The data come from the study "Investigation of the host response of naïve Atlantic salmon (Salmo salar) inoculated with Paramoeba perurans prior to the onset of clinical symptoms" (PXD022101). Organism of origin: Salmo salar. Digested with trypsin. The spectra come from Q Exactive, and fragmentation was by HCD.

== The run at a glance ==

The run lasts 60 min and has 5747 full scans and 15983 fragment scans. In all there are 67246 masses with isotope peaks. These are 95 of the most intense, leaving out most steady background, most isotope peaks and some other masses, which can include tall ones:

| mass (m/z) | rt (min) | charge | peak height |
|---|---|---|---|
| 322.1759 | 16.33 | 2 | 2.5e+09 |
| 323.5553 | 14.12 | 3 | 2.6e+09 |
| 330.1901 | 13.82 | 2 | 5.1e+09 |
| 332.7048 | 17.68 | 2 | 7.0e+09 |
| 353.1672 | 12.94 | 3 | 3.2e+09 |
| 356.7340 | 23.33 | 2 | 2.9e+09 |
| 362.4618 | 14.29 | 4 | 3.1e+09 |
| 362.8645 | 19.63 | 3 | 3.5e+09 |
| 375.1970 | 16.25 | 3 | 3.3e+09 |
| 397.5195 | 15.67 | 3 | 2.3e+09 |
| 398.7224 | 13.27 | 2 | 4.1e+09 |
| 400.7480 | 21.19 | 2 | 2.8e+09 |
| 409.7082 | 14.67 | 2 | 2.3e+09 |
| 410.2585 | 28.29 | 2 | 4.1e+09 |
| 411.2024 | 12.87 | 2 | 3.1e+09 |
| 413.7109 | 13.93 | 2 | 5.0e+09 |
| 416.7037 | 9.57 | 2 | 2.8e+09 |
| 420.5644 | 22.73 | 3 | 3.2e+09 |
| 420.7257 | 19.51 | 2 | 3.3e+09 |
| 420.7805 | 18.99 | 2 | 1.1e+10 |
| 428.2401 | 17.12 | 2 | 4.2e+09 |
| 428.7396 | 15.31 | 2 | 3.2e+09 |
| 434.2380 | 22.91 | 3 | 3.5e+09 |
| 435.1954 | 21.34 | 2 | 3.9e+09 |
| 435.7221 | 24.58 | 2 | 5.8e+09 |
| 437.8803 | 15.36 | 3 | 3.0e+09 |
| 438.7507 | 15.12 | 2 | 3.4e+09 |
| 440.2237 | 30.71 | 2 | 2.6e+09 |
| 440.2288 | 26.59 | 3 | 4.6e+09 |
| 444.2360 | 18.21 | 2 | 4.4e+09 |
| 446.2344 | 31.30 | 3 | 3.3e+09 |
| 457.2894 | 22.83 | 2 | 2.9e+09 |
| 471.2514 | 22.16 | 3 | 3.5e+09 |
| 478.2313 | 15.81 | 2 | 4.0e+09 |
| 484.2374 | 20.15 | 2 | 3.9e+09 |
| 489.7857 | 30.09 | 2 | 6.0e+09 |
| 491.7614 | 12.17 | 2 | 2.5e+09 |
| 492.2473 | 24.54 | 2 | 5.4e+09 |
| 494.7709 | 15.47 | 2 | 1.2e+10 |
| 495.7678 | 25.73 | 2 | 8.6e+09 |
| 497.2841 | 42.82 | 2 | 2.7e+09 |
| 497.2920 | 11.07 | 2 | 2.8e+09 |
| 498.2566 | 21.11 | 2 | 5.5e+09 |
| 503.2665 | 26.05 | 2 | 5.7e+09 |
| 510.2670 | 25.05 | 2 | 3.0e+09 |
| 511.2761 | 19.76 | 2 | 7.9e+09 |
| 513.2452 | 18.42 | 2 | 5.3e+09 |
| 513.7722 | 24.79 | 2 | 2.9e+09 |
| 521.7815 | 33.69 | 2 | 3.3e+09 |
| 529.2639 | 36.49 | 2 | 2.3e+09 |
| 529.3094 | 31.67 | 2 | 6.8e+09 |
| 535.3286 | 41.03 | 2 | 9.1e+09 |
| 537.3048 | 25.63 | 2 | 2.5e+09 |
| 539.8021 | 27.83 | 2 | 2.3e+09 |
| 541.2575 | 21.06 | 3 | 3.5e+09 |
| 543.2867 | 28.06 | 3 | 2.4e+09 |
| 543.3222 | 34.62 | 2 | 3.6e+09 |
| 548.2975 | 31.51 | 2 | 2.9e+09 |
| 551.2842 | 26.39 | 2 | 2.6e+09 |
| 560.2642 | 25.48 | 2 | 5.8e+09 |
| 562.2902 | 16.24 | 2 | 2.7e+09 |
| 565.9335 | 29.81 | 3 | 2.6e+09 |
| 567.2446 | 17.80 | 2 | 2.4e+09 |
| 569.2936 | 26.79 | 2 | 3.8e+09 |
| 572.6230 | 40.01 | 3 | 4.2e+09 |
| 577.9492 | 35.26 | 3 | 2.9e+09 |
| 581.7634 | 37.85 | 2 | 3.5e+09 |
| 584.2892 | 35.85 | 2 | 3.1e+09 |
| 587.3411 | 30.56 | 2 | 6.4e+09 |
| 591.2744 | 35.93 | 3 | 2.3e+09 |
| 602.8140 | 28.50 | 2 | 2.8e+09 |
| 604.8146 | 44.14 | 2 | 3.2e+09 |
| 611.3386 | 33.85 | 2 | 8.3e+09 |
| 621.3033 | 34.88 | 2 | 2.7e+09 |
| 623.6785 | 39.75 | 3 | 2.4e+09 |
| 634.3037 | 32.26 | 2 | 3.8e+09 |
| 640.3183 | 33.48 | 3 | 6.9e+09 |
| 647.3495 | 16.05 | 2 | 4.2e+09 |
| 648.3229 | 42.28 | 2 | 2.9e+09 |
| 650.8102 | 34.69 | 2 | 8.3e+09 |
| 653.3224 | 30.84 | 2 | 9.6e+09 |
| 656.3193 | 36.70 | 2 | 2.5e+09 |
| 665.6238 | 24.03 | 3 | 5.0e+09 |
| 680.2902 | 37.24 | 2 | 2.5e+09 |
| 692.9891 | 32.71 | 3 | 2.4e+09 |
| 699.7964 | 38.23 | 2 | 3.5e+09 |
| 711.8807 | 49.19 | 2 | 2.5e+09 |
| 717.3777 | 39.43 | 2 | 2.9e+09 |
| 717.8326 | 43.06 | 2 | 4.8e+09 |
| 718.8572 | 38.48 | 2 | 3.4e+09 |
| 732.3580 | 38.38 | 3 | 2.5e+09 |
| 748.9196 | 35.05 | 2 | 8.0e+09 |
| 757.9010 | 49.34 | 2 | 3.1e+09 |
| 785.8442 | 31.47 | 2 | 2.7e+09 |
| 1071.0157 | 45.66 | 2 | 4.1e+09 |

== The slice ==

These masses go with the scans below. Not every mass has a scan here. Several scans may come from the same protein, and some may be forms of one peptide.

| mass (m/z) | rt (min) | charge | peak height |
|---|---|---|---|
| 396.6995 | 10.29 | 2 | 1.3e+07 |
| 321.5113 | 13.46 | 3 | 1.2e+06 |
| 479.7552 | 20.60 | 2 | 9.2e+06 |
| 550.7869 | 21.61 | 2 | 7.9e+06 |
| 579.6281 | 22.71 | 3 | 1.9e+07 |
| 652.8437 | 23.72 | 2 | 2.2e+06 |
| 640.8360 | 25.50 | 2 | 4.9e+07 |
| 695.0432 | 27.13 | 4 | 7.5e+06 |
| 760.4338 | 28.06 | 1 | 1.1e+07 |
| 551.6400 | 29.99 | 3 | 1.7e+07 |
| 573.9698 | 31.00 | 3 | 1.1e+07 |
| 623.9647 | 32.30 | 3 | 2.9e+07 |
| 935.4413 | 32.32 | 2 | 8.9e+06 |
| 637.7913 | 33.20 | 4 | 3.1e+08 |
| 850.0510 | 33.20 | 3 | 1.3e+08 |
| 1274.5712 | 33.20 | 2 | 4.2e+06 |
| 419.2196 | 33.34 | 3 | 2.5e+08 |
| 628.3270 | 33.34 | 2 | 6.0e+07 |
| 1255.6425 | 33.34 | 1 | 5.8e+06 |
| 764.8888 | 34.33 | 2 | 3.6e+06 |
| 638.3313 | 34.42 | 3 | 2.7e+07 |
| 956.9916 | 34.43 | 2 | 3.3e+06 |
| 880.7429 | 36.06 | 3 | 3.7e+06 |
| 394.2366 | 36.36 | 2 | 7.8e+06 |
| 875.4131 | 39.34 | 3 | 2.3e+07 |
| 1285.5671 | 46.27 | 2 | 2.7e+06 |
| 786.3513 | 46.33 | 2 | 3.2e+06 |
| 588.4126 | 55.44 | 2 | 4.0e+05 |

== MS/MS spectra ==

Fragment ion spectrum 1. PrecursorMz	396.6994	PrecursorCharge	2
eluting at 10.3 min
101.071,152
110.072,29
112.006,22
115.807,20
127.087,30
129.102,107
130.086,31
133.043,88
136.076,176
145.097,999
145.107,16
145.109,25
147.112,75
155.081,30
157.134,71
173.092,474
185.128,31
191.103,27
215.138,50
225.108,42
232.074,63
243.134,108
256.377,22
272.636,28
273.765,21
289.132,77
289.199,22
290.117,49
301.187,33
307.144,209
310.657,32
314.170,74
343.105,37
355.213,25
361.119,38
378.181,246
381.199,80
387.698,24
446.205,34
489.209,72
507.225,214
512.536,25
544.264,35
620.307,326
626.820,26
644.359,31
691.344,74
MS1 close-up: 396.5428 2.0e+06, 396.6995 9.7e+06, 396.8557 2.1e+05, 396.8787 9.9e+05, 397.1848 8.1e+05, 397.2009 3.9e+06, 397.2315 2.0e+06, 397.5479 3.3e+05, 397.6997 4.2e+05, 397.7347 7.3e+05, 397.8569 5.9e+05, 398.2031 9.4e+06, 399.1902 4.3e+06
What each peak is:
147.112	y1 +K
307.144	y2 +C[+57.0215]
378.181	y3 +A
507.225	y4 +E
620.307	y5 +L
310.657	y5++
691.344	y6 +A
173.092	b2 +TA
129.102	y1-H2O
130.086	y1-NH3
289.132	y2-H2O
290.117	y2-NH3
489.209	y4-H2O
155.081	b2-H2O
145.097	a2
387.698	p-H2O++
157.134	int. AL-CO
185.128	int. AL
215.138	int. LE-CO
232.074	int. AC[+57.0215]
243.134	int. LE
314.170	int. ALE
343.105	int. EAC[+57.0215]-H2O
361.119	int. EAC[+57.0215]
133.043	C(cam) immonium
Match: TALEAC[+57.0215]K
P(correct): 99%

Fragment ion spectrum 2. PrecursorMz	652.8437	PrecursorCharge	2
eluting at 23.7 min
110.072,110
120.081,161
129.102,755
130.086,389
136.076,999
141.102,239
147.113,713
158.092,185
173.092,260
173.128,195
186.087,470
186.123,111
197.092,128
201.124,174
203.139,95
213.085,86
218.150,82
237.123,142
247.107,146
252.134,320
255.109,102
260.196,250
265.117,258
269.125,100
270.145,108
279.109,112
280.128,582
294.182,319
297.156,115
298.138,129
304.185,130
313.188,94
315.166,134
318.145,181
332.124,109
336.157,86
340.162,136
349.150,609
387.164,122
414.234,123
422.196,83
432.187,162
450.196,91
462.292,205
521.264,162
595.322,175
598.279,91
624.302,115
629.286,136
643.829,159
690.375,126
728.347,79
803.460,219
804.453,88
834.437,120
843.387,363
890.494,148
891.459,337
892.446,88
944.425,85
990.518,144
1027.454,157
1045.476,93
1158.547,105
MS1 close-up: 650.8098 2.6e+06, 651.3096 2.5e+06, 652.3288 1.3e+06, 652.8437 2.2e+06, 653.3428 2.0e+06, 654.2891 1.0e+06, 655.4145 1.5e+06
What each peak is:
147.113	y1 +K
260.196	y2 +L
462.292	y4 +TT
595.322	y10++
387.164	b3 +DRD
629.286	b5 +LE
728.347	b6 +V
843.387	b7 +D
422.196	b7++
944.425	b8 +T
1045.476	b9 +T
1158.547	b10 +L
129.102	y1-H2O
130.086	y1-NH3
255.109	b2-NH3
1027.454	b9-H2O
643.829	p-H2O++
Match: DRDLEVDTTLK
P(correct): 90%

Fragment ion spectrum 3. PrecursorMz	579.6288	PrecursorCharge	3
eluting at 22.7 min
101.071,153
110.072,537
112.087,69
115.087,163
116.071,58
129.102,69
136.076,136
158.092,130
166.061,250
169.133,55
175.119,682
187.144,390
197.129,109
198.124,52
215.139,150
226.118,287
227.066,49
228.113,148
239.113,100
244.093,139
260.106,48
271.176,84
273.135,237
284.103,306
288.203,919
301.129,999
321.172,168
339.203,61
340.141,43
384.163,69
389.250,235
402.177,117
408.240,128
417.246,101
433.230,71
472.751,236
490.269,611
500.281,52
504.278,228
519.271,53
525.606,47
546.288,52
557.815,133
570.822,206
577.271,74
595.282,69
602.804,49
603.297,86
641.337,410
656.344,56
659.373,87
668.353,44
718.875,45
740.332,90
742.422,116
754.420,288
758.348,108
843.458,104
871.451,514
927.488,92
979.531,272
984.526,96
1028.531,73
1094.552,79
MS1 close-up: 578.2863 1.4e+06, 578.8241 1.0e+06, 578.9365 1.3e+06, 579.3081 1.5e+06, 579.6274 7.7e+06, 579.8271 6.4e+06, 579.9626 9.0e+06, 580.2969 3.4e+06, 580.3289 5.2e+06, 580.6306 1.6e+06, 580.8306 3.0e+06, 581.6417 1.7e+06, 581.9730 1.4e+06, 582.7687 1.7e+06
What each peak is:
175.119	y1 +R
288.203	y2 +L
389.250	y3 +T
504.278	y4 +D
641.337	y5 +H
321.172	y5++
754.420	y6 +L
979.531	y8 +PQ
490.269	y8++
1094.552	y9 +D
668.353	y11++ +LQ
718.875	y12++ +T
301.129	b2 +YH
402.177	b3 +T
758.348	b6 +LQD
158.092	y1-NH3
271.176	y2-NH3
433.230	y7-NH3++
602.804	y10-H2O++
603.297	y10-NH3++
384.163	b3-H2O
740.332	b6-H2O
273.135	a2
198.124	int. PQ-CO
226.118	int. PQ
239.113	int. HT
244.093	int. QD
339.203	int. PQL
101.071	Q immonium
110.072	H immonium
112.087	R-NH3 immonium
136.076	Y immonium
Match: YHTLQDPQLHDTLR
P(correct): 99%
Likely also present: LTERLEELR (2+), giving b2 215.139, y3 417.246, b4 500.281, y4 546.288, y5 659.373, b7 871.451

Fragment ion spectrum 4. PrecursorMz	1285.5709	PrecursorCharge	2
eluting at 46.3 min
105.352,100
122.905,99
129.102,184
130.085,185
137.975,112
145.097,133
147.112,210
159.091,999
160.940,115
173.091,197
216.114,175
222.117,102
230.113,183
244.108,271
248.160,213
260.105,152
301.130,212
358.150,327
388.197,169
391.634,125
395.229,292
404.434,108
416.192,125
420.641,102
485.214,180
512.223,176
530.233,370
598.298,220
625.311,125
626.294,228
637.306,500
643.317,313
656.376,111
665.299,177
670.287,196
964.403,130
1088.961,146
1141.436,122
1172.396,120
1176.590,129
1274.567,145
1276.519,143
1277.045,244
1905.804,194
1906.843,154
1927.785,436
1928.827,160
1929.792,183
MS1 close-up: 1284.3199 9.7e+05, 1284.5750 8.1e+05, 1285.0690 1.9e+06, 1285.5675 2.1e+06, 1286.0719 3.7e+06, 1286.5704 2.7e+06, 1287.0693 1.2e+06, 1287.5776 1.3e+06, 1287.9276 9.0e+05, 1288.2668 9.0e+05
What each peak is: none
Match: no confident match

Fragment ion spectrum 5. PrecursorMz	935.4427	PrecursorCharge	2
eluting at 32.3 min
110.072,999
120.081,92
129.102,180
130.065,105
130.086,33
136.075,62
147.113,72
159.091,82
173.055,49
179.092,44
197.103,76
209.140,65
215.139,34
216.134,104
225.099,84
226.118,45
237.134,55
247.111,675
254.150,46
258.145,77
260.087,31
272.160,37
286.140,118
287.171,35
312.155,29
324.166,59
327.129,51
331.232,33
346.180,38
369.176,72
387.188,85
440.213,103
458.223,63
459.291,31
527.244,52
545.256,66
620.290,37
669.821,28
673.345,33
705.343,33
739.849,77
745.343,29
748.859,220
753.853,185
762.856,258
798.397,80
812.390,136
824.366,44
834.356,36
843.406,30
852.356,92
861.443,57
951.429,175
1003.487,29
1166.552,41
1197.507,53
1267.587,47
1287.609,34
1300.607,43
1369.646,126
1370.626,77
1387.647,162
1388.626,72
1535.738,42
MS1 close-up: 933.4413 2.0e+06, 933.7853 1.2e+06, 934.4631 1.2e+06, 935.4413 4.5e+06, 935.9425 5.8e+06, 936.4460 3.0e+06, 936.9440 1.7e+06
What each peak is:
247.111	y2 +PM
346.180	y3 +V
173.055	b2 +DG
286.140	b3 +I
387.188	b4 +T
458.223	b5 +A
545.256	b6 +S
673.345	b7 +K
1300.607	b13
1387.647	b14 +S
762.856	b15++ +H
812.390	b16++ +V
369.176	b4-H2O
440.213	b5-H2O
527.244	b6-H2O
1369.646	b14-H2O
1370.626	b14-NH3
753.853	b15-H2O++
258.145	a3
197.103	int. SH-CO
209.140	int. HV-CO
215.139	int. IT
216.134	int. SK
225.099	int. SH
237.134	int. HV
254.150	int. GIT-H2O
272.160	int. GIT
287.171	int. ASK
324.166	int. SHV
110.072	H immonium
159.091	W immonium
Match: DGITASKPEGTGWSHVPM
P(correct): 99%

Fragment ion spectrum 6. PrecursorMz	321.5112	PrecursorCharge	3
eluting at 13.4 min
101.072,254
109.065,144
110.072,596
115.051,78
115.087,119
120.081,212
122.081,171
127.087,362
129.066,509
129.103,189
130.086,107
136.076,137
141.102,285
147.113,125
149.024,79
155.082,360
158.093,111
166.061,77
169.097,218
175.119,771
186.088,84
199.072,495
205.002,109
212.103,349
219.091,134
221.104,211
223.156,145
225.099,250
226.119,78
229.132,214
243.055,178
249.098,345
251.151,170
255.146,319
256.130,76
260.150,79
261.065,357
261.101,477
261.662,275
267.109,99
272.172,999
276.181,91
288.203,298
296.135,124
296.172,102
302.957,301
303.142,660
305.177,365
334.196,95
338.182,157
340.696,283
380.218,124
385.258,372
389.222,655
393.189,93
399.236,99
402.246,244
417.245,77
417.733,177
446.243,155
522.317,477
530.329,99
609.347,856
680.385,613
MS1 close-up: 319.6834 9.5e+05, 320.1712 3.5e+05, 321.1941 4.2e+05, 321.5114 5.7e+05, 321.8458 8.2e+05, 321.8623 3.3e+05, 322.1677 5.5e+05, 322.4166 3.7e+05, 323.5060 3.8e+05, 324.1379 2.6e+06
What each peak is:
175.119	y1 +R
272.172	y2 +P
385.258	y3 +I
522.317	y4 +H
261.662	y4++
609.347	y5 +S
305.177	y5++
680.385	y6 +A
340.696	y6++
389.222	y7++ +P
417.733	y8++ +G
446.243	y9++ +G
129.066	b2 +AG
186.088	b3 +G
255.146	y2-NH3
296.172	y5-H2O++
380.218	y7-H2O++
101.072	a2
158.093	a3
115.051	int. GG
127.087	int. GP-CO
141.102	int. PA-CO
155.082	int. GP
169.097	int. PA
212.103	int. GGP
223.156	int. HI-CO
225.099	int. SH
226.119	int. GPA
251.151	int. HI
256.130	int. PAS
296.135	int. ASH
338.182	int. SHI
393.189	int. PASH
110.072	H immonium
Match: AGGPASHIPR
P(correct): 99%

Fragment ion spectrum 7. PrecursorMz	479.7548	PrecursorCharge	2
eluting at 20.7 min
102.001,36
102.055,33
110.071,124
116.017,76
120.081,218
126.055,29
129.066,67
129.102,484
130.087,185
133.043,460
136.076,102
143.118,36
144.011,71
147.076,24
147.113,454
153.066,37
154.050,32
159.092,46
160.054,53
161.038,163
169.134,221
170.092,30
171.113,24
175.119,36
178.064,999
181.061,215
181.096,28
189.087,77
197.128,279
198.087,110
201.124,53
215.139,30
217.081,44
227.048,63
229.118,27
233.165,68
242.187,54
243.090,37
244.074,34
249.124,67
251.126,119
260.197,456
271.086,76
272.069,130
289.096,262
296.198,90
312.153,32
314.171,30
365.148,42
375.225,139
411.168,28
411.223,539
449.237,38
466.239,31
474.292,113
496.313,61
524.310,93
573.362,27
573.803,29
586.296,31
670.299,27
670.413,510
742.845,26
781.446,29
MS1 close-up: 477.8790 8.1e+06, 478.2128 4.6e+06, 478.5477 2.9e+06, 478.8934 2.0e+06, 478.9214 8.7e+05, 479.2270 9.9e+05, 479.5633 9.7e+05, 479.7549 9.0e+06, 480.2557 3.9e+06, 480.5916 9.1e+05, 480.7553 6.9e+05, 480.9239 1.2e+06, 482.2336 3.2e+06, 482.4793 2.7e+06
What each peak is:
147.113	y1 +K
260.197	y2 +I
375.225	y3 +D
474.292	y4 +V
573.362	y5 +V
670.413	y6 +P
289.096	b2 +C[+57.0215]Q
129.102	y1-H2O
130.087	y1-NH3
242.187	y2-H2O
781.446	y7-NH3
271.086	b2-H2O
272.069	b2-NH3
133.043	a1
296.198	int. PVV
314.171	int. VVD
411.223	int. PVVD
524.310	int. PVVDI
Match: C[+57.0215]QPVVDIK
P(correct): 99%

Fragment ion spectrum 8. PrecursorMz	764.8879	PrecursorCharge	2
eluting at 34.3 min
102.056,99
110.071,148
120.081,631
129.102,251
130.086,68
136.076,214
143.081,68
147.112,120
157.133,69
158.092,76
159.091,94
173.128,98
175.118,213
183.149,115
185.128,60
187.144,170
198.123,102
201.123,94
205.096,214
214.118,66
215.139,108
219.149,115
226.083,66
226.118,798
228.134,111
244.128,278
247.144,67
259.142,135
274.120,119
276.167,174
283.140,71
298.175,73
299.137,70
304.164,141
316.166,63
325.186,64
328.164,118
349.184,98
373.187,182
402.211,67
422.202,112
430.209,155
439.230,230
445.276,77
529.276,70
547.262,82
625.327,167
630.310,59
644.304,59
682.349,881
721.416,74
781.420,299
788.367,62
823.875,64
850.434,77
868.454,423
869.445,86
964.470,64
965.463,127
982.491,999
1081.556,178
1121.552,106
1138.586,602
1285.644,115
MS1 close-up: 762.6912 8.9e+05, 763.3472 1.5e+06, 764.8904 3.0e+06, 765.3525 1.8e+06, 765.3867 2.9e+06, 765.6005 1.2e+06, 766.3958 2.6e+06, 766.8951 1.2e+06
What each peak is:
175.118	y1 +R
276.167	y2 +T
439.230	y3 +Y
625.327	y5 +SV
682.349	y6 +G
781.420	y7 +V
868.454	y8 +S
982.491	y9 +N
1081.556	y10 +V
1138.586	y11 +G
1285.644	y12 +F
244.128	b3 +GSV
158.092	y1-NH3
259.142	y2-NH3
422.202	y3-NH3
850.434	y8-H2O
964.470	y9-H2O
965.463	y9-NH3
1121.552	y11-NH3
226.118	b3-H2O
373.187	b4-H2O
430.209	b5-H2O
529.276	b6-H2O
644.304	b7-NH3
205.096	int. FG
214.118	int. VN
219.149	int. VF-CO
247.144	int. VF
304.164	int. VFG
120.081	F immonium
136.076	Y immonium
Match: GSVFGVNSVGSVYTR
P(correct): 99%

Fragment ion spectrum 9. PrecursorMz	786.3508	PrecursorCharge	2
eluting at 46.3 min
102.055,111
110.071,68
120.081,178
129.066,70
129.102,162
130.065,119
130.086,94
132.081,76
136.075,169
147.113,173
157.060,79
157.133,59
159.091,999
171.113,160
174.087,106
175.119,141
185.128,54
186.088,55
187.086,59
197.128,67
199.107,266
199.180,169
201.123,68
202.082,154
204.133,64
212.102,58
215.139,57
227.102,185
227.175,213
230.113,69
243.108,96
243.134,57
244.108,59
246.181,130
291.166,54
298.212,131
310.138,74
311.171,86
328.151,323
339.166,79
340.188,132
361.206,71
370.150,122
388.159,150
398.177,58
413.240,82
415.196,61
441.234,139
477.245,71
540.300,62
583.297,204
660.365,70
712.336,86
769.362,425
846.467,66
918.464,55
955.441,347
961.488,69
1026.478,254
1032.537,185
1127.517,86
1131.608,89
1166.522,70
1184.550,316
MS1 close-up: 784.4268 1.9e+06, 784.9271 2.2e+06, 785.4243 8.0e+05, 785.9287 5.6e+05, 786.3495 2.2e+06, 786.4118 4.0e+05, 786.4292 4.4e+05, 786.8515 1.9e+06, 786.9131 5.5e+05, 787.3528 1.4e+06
What each peak is:
175.119	y1 +R
583.297	y5
712.336	y6 +E
769.362	y7 +G
955.441	y8 +W
1026.478	y9 +A
1127.517	y10 +T
1184.550	y11 +G
202.082	b2 +NS
388.159	b3 +W
370.150	b3-H2O
174.087	a2
212.102	int. GTA-H2O
230.113	int. GTA
244.108	int. WG
102.055	E immonium
120.081	F immonium
159.091	W immonium
Match: NSWGTAWGEGGFFR
P(correct): 99%
Likely also present: TPELVADSVWIDVK (2+), giving y1 147.113, b2 199.107, y2 246.181, b3 328.151, y3 361.206, b4 441.234, b5 540.300, y7 846.467, y9 1032.537, y10 1131.608

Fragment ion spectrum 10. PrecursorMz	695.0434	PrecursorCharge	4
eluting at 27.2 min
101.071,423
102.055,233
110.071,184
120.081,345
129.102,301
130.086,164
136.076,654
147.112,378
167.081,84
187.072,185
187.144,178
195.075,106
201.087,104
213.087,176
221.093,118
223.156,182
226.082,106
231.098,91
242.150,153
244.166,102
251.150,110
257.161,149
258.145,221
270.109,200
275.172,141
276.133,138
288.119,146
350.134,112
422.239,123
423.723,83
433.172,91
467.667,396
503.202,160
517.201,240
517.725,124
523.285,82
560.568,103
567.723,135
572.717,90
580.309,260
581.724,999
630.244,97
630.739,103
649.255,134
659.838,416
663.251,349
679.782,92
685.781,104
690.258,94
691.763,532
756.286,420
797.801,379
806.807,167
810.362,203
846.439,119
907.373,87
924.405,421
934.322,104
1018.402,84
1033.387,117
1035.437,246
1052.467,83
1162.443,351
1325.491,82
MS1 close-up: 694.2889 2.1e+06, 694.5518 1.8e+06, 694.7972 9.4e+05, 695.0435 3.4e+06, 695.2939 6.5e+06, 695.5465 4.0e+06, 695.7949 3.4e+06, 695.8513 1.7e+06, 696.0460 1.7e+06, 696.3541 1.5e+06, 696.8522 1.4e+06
What each peak is:
147.112	y1 +K
275.172	y2 +Q
422.239	y3 +F
523.285	y4 +T
580.309	y5 +G
810.362	y7 +DD
924.405	y8 +N
1052.467	y9 +Q
690.258	b6
934.322	b8 +ED
467.667	b8++
1033.387	b9 +V
517.201	b9++
1162.443	b10 +E
581.724	b10++
1325.491	b11 +Y
663.251	b11++
691.763	b12++ +G
756.286	b13++ +E
806.807	b14++ +T
129.102	y1-H2O
130.086	y1-NH3
257.161	y2-H2O
258.145	y2-NH3
907.373	y8-NH3
1035.437	y9-NH3
517.725	y9-H2O++
572.717	b10-H2O++
797.801	b14-H2O++
187.072	int. GE
213.087	int. ET-H2O
221.093	int. YG
231.098	int. ET
242.150	int. LQ
270.109	int. GET-H2O
276.133	int. FQ
288.119	int. GET
350.134	int. EYG
101.071	Q immonium
102.055	E immonium
110.071	H immonium
120.081	F immonium
136.076	Y immonium
Match: DGQDHHEDVEYGETLQNDDGTFQK
P(correct): 99%

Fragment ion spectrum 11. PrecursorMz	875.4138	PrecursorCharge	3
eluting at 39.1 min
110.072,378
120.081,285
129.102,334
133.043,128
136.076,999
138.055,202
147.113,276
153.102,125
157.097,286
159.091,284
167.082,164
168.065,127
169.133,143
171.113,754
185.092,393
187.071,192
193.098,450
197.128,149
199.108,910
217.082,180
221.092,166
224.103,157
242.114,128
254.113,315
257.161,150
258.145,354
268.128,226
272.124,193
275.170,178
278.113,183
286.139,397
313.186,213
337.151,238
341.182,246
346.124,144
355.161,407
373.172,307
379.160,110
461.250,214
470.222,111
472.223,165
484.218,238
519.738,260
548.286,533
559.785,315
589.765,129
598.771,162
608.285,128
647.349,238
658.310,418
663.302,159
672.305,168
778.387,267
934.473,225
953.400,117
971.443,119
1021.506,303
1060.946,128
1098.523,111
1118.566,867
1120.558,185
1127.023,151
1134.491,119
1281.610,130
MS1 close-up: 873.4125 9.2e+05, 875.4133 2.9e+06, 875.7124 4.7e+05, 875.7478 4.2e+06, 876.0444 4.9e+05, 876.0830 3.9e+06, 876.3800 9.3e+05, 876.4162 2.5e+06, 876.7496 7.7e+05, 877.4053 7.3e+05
What each peak is:
147.113	y1 +K
275.170	y2 +Q
461.250	y3 +W
548.286	y4 +S
647.349	y5 +V
778.387	y6 +M
934.473	y8 +GV
1021.506	y9 +S
1118.566	y10 +P
559.785	y10++
1281.610	y11 +Y
199.108	b2 +TP
286.139	b3 +S
373.172	b4 +S
470.222	b5 +P
484.218	b9++
519.738	b10++ +A
598.771	b12++ +TG
672.305	b13++ +F
129.102	y1-H2O
257.161	y2-H2O
268.128	b3-H2O
355.161	b4-H2O
589.765	b12-H2O++
663.302	b13-H2O++
171.113	a2
258.145	a3
157.097	int. GV
167.082	int. PS-H2O
169.133	int. PV-CO
185.092	int. PS
197.128	int. PV
224.103	int. PSG-H2O
242.114	int. PSG
254.113	int. PSS-H2O
272.124	int. PSS
341.182	int. PSGV
472.223	int. PSGVM
110.072	H immonium
120.081	F immonium
133.043	C(cam) immonium
136.076	Y immonium
159.091	W immonium
Match: TPSSPVTC[+57.0215]HATGFYPSGVMVSWQK
P(correct): 99%

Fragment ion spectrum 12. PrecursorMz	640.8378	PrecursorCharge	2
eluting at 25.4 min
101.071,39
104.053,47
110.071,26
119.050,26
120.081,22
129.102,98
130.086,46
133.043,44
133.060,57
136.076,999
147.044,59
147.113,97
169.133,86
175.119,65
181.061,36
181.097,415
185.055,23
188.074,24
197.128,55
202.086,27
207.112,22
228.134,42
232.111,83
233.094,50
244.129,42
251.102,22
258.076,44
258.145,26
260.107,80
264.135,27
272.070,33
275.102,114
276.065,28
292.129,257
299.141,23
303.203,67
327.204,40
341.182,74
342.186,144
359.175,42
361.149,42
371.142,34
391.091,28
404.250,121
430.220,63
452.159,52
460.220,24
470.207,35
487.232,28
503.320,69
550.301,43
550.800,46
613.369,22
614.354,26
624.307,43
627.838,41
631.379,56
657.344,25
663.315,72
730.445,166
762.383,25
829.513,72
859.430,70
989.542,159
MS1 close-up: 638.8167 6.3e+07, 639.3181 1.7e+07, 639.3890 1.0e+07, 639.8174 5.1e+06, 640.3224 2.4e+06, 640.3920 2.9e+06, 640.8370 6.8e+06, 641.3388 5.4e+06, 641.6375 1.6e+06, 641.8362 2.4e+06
What each peak is:
147.113	y1 +K
303.203	y3 +GV
404.250	y4 +T
503.320	y5 +V
631.379	y6 +Q
730.445	y7 +V
829.513	y8 +V
989.542	y9 +C[+57.0215]
292.129	b2 +YQ
452.159	b3 +C[+57.0215]
129.102	y1-H2O
130.086	y1-NH3
613.369	y6-H2O
614.354	y6-NH3
550.301	y10-H2O++
275.102	b2-NH3
264.135	a2
228.134	int. VQ
232.111	int. C[+57.0215]V-CO
258.145	int. VTG
260.107	int. C[+57.0215]V
327.204	int. VVQ
359.175	int. C[+57.0215]VV
487.232	int. QC[+57.0215]VV
101.071	Q immonium
133.043	C(cam) immonium
136.076	Y immonium
550.800	y10-H2O++ isotope
Match: YQC[+57.0215]VVQVTGVK
P(correct): 99%

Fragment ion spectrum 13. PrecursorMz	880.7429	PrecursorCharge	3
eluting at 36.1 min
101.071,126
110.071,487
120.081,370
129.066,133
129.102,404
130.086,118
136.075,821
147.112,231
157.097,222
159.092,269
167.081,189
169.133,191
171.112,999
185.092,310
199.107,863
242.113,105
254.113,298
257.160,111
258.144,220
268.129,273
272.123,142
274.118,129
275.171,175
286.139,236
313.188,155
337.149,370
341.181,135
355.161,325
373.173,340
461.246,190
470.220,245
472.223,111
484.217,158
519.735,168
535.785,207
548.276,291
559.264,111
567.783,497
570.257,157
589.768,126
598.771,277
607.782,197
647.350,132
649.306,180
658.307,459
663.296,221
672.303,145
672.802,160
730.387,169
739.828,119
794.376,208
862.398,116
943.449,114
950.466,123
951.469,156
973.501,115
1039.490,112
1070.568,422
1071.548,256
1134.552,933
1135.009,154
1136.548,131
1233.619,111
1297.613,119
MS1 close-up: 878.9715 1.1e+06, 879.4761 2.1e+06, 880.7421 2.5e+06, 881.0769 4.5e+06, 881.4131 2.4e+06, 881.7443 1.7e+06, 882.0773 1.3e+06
Compared with scan 11, the neutral mass is about 15.99 Da heavier. Recurring here: that scan's b10++, b12++, b13++, y1, y2, y3, y4 and y5. Moved by the same mass, divided by the ion's charge: scan 11's y6 to 794.376, y8 to 950.466, y10 to 1134.552, y10++ to 567.783, y11 to 1297.613.
What each peak is:
147.112	y1 +K
275.171	y2 +Q
461.246	y3 +W
548.276	y4 +S
647.350	y5 +V
794.376	y6 +M[+15.9949]
950.466	y8 +GV
1134.552	y10 +PS
567.783	y10++
1297.613	y11 +Y
649.306	y11++
199.107	b2 +TP
286.139	b3 +S
373.173	b4 +S
470.220	b5 +P
484.217	b9++
519.735	b10++ +A
570.257	b11++ +T
598.771	b12++ +G
672.303	b13++ +F
129.102	y1-H2O
130.086	y1-NH3
257.160	y2-H2O
730.387	y6-CH4SO
973.501	y9-CH4SO
535.785	y10-CH4SO++
559.264	y10-NH3++
1233.619	y11-CH4SO
268.129	b3-H2O
355.161	b4-H2O
589.768	b12-H2O++
663.296	b13-H2O++
171.112	a2
258.144	a3
157.097	int. GV
167.081	int. PS-H2O
185.092	int. PS
242.113	int. PSG
254.113	int. PSS-H2O
272.123	int. PSS
274.118	int. SW
341.181	int. PSGV
101.071	Q immonium
110.071	H immonium
120.081	F immonium
136.075	Y immonium
159.092	W immonium
672.802	b13++ isotope
Match: TPSSPVTC[+57.0215]HATGFYPSGVM[+15.9949]VSWQK
P(correct): 99%

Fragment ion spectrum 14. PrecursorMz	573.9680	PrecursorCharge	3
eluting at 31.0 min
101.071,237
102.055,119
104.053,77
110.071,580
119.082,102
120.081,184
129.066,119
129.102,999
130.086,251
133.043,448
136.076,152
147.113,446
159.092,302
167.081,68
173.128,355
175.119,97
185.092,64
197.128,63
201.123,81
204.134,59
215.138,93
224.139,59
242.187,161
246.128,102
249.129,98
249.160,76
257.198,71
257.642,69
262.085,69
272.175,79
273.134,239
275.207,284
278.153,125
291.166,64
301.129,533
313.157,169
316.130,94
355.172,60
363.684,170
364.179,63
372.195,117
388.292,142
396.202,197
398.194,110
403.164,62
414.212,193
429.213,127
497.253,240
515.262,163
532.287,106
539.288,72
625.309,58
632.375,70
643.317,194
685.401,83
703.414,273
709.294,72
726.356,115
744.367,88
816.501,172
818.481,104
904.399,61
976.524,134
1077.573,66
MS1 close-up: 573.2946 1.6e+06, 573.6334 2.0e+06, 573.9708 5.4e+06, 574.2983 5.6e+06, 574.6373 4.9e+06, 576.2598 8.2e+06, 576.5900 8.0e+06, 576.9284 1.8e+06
What each peak is:
147.113	y1 +K
275.207	y2 +K
388.292	y3 +L
703.414	y5 +EW
816.501	y6 +I
976.524	y7 +C[+57.0215]
1077.573	y8 +T
539.288	y8++
301.129	b2 +HY
414.212	b3 +L
515.262	b4 +T
643.317	b5 +Q
744.367	b6 +T
904.399	b7 +C[+57.0215]
129.102	y1-H2O
130.086	y1-NH3
257.198	y2-H2O
685.401	y5-H2O
396.202	b3-H2O
497.253	b4-H2O
249.129	b4-H2O++
625.309	b5-H2O
313.157	b5-H2O++
726.356	b6-H2O
363.684	b6-H2O++
364.179	b6-NH3++
273.134	a2
197.128	int. LT-H2O
215.138	int. LT
242.187	int. LK
262.085	int. TC[+57.0215]
316.130	int. EW
403.164	int. C[+57.0215]IE
429.213	int. IEW
101.071	Q immonium
102.055	E immonium
110.071	H immonium
133.043	C(cam) immonium
136.076	Y immonium
159.092	W immonium
Match: HYLTQTC[+57.0215]IEWLKK
P(correct): 99%

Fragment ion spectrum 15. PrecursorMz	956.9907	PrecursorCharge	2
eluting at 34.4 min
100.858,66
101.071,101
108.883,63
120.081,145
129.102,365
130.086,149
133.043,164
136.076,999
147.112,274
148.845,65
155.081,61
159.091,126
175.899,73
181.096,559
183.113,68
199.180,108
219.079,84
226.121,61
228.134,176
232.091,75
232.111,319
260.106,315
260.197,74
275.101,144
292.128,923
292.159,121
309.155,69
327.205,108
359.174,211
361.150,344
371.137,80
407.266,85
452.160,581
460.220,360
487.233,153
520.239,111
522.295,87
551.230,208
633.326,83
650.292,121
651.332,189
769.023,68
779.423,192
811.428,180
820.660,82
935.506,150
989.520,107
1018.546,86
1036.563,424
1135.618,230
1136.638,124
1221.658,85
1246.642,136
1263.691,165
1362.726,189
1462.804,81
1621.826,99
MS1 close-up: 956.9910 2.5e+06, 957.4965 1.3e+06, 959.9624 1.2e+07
Compared with scan 12, the neutral mass is about 632.31 Da heavier. Shared peaks include scan 12's b2, b3 and y1. Shifted by that mass: scan 12's y3 to 935.506 (y8 here), y4 to 1036.563 (y9 here), y5 to 1135.618 (y10 here), y6 to 1263.691 (y11 here).
What each peak is:
147.112	y1 +K
260.197	y2 +I
407.266	y3 +F
522.295	y4 +D
651.332	y5 +E
779.423	y6 +K
935.506	y8 +GV
1036.563	y9 +T
1135.618	y10 +V
1263.691	y11 +Q
811.428	y14++ +C[+57.0215]VV
292.128	b2 +YQ
452.160	b3 +C[+57.0215]
551.230	b4 +V
650.292	b5 +V
129.102	y1-H2O
130.086	y1-NH3
633.326	y5-H2O
1018.546	y9-H2O
275.101	b2-NH3
228.134	int. VQ
232.111	int. C[+57.0215]V-CO
260.106	int. C[+57.0215]V
327.205	int. VVQ
359.174	int. C[+57.0215]VV
487.233	int. QC[+57.0215]VV
520.239	int. KEDF
101.071	Q immonium
120.081	F immonium
133.043	C(cam) immonium
136.076	Y immonium
Match: YQC[+57.0215]VVQVTGVKEDFIK
P(correct): 99%

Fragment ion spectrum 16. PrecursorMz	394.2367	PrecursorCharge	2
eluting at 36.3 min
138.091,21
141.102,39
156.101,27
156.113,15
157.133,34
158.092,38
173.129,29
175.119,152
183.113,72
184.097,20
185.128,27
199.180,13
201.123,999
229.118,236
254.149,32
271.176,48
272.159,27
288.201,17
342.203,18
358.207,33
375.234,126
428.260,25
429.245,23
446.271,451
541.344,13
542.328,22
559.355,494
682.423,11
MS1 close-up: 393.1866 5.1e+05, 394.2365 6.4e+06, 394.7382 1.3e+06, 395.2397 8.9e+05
What each peak is:
175.119	y1 +R
288.201	y2 +L
375.234	y3 +S
446.271	y4 +A
559.355	y5 +L
229.118	b2 +DL
342.203	b3 +L
158.092	y1-NH3
271.176	y2-NH3
358.207	y3-NH3
428.260	y4-H2O
429.245	y4-NH3
541.344	y5-H2O
542.328	y5-NH3
201.123	a2
157.133	int. LA-CO
185.128	int. LA
254.149	int. LAS-H2O
272.159	int. LAS
Match: DLLASLR
P(correct): 98%

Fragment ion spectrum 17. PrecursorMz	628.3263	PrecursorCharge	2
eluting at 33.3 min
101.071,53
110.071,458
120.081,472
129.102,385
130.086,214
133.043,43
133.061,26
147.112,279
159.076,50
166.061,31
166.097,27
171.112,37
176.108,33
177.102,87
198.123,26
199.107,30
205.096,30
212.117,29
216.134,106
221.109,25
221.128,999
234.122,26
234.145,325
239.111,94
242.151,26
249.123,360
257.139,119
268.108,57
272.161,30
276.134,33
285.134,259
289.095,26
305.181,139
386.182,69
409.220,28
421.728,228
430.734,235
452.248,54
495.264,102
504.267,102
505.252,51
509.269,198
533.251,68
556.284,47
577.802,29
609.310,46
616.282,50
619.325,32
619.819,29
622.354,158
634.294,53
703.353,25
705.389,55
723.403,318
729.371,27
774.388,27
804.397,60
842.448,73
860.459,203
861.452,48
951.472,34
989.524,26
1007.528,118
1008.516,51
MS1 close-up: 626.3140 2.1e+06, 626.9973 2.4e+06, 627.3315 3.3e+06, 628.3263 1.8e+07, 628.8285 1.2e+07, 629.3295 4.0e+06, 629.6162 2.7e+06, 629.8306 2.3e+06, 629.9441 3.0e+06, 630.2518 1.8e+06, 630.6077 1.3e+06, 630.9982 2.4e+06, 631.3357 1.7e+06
What each peak is:
147.112	y1 +K
234.145	y2 +S
305.181	y3 +A
452.248	y4 +F
509.269	y5 +G
622.354	y6 +I
723.403	y7 +T
860.459	y8 +H
430.734	y8++
1007.528	y9 +F
504.267	y9++
577.802	y10++ +F
249.123	b2 +TF
533.251	b4 +FH
634.294	b5 +T
804.397	b7 +IG
951.472	b8 +F
129.102	y1-H2O
130.086	y1-NH3
216.134	y2-H2O
705.389	y7-H2O
842.448	y8-H2O
421.728	y8-H2O++
989.524	y9-H2O
495.264	y9-H2O++
616.282	b5-H2O
729.371	b6-H2O
221.128	a2
505.252	a4
619.325	p-H2O++
619.819	p-NH3++
159.076	int. AS
171.112	int. IG
177.102	int. GF-CO
205.096	int. GF
239.111	int. HT
257.139	int. FH-CO
272.161	int. TIG
276.134	int. GFA
285.134	int. FH
386.182	int. FHT
409.220	int. HTIG
110.071	H immonium
120.081	F immonium
Match: TFFHTIGFASK
P(correct): 99%

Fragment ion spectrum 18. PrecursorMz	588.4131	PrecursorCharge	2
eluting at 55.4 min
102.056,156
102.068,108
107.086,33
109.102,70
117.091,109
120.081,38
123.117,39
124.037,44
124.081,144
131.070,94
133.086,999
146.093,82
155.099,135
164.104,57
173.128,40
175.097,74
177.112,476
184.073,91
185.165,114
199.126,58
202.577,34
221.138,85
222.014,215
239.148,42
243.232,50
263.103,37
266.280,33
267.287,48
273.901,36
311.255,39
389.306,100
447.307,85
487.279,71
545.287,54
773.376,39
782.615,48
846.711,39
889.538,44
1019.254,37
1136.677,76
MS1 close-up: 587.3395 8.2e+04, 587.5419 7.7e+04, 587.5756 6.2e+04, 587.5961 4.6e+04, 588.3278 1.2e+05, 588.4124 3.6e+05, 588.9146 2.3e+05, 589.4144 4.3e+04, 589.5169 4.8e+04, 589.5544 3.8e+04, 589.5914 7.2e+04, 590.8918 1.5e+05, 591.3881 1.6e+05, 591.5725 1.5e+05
What each peak is: none
Match: unidentified

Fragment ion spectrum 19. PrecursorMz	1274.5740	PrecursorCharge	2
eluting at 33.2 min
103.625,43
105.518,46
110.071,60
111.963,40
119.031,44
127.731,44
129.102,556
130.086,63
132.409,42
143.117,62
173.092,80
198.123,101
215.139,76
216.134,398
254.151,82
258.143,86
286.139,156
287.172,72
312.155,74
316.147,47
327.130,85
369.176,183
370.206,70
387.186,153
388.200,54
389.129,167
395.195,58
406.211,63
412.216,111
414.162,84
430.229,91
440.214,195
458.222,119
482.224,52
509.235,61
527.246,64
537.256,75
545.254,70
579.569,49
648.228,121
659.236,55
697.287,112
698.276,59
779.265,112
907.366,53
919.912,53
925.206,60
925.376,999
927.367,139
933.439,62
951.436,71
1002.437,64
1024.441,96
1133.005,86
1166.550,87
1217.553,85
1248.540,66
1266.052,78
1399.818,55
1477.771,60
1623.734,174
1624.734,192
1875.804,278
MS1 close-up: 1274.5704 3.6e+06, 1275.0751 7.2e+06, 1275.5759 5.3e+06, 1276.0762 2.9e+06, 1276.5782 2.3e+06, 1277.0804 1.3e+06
Relative to scan 5, the neutral mass is about 678.26 Da heavier. The peaks in common include scan 5's b3, b4, b5 and b6. Moved by the same mass: scan 5's y2 to 925.376 (y7 here), y3 to 1024.441 (y8 here).
What each peak is:
406.211	y3 +QMK
537.256	y4 +M
697.287	y5 +C[+57.0215]
925.376	y7 +PM
1024.441	y8 +V
1248.540	y10 +SH
1875.804	y16
1002.437	y17++ +K
286.139	b3 +DGI
387.186	b4 +T
458.222	b5 +A
545.254	b6 +S
129.102	y1-H2O
130.086	y1-NH3
388.200	y3-H2O
369.176	b4-H2O
440.214	b5-H2O
527.246	b6-H2O
258.143	a3
430.229	a5
1266.052	p-NH3++
173.092	int. TA
198.123	int. SK-H2O
215.139	int. IT
216.134	int. SK
287.172	int. ASK
389.129	int. PMC[+57.0215]
412.216	int. KPEG
648.228	int. PMC[+57.0215]MQ
779.265	int. PMC[+57.0215]MQM
110.071	H immonium
Match: DGITASKPEGTGWSHVPMC[+57.0215]MQMK
P(correct): 99%

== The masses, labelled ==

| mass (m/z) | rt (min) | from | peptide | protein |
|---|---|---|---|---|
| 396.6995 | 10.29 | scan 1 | TALEAC[+57.0215]K | Parvalbumin beta 1 (Q91482) |
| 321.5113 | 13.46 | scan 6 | AGGPASHIPR | Dipeptidyl peptidase 1 (A0A1S3T2F5) |
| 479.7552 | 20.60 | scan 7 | C[+57.0215]QPVVDIK | fel |
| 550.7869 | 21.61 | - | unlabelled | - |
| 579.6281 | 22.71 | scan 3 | YHTLQDPQLHDTLR | Pigment epithelium-derived factor (A0A1S3RKU6) |
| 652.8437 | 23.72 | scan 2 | DRDLEVDTTLK | Collagen alpha-1(I) chain (A0A1S3R8F9) |
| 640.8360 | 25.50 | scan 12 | YQC[+57.0215]VVQVTGVK | Sasa-ULA |
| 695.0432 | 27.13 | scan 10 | DGQDHHEDVEYGETLQNDDGTFQK | Sasa-ULA |
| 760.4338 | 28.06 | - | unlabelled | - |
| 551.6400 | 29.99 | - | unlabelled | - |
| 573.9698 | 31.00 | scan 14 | HYLTQTC[+57.0215]IEWLKK | Sasa-ULA |
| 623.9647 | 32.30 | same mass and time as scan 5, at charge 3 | DGITASKPEGTGWSHVPM | fel |
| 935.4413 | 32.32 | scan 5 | DGITASKPEGTGWSHVPM | fel |
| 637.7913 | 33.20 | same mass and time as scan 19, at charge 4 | DGITASKPEGTGWSHVPMC[+57.0215]MQMK | fel |
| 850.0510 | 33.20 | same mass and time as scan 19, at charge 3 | DGITASKPEGTGWSHVPMC[+57.0215]MQMK | fel |
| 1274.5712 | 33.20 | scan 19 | DGITASKPEGTGWSHVPMC[+57.0215]MQMK | fel |
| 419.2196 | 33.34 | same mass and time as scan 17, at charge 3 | TFFHTIGFASK | Parvalbumin beta 1 (Q91482) |
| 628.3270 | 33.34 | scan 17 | TFFHTIGFASK | Parvalbumin beta 1 (Q91482) |
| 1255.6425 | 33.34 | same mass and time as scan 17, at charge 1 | TFFHTIGFASK | Parvalbumin beta 1 (Q91482) |
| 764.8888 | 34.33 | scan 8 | GSVFGVNSVGSVYTR | fel |
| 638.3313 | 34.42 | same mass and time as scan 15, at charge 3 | YQC[+57.0215]VVQVTGVKEDFIK | Sasa-ULA |
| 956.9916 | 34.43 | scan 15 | YQC[+57.0215]VVQVTGVKEDFIK | Sasa-ULA |
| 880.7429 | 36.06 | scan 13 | TPSSPVTC[+57.0215]HATGFYPSGVM[+15.9949]VSWQK | Sasa-ULA |
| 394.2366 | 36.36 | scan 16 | DLLASLR | Pigment epithelium-derived factor (A0A1S3RKU6) |
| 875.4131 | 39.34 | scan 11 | TPSSPVTC[+57.0215]HATGFYPSGVMVSWQK | Sasa-ULA |
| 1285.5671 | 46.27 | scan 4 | unlabelled | - |
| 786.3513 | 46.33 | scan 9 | NSWGTAWGEGGFFR | Dipeptidyl peptidase 1 (A0A1S3T2F5) |
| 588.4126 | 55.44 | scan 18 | unlabelled | - |

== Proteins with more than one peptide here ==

- Scans 1 and 17: 2 peptides of Parvalbumin beta 1 (Q91482). These scans cover residues 14-20 and 29-39 of its 109 residues.
- Scans 3 and 16: 2 peptides of Pigment epithelium-derived factor (LOC106603571, A0A1S3RKU6). These scans cover residues 163-183 of its 467 residues.
- Scans 5, 7, 8 and 19: 4 peptides of Fish-egg lectin isoform X1 (fel, A0ABM3F1X3). These scans cover residues 22-29 and 195-232 of its 255 residues.
- Scans 6 and 9: 2 peptides of Dipeptidyl peptidase 1 (LOC100196094, A0A1S3T2F5). These scans cover residues 199-208 and 421-434 of its 457 residues.
- Scans 10, 11, 12, 13, 14 and 15: 5 peptides of MHC class I antigen (Sasa-ULA, A7KIK0). These scans cover residues 174-186, 209-256 and 272-287 of its 325 residues.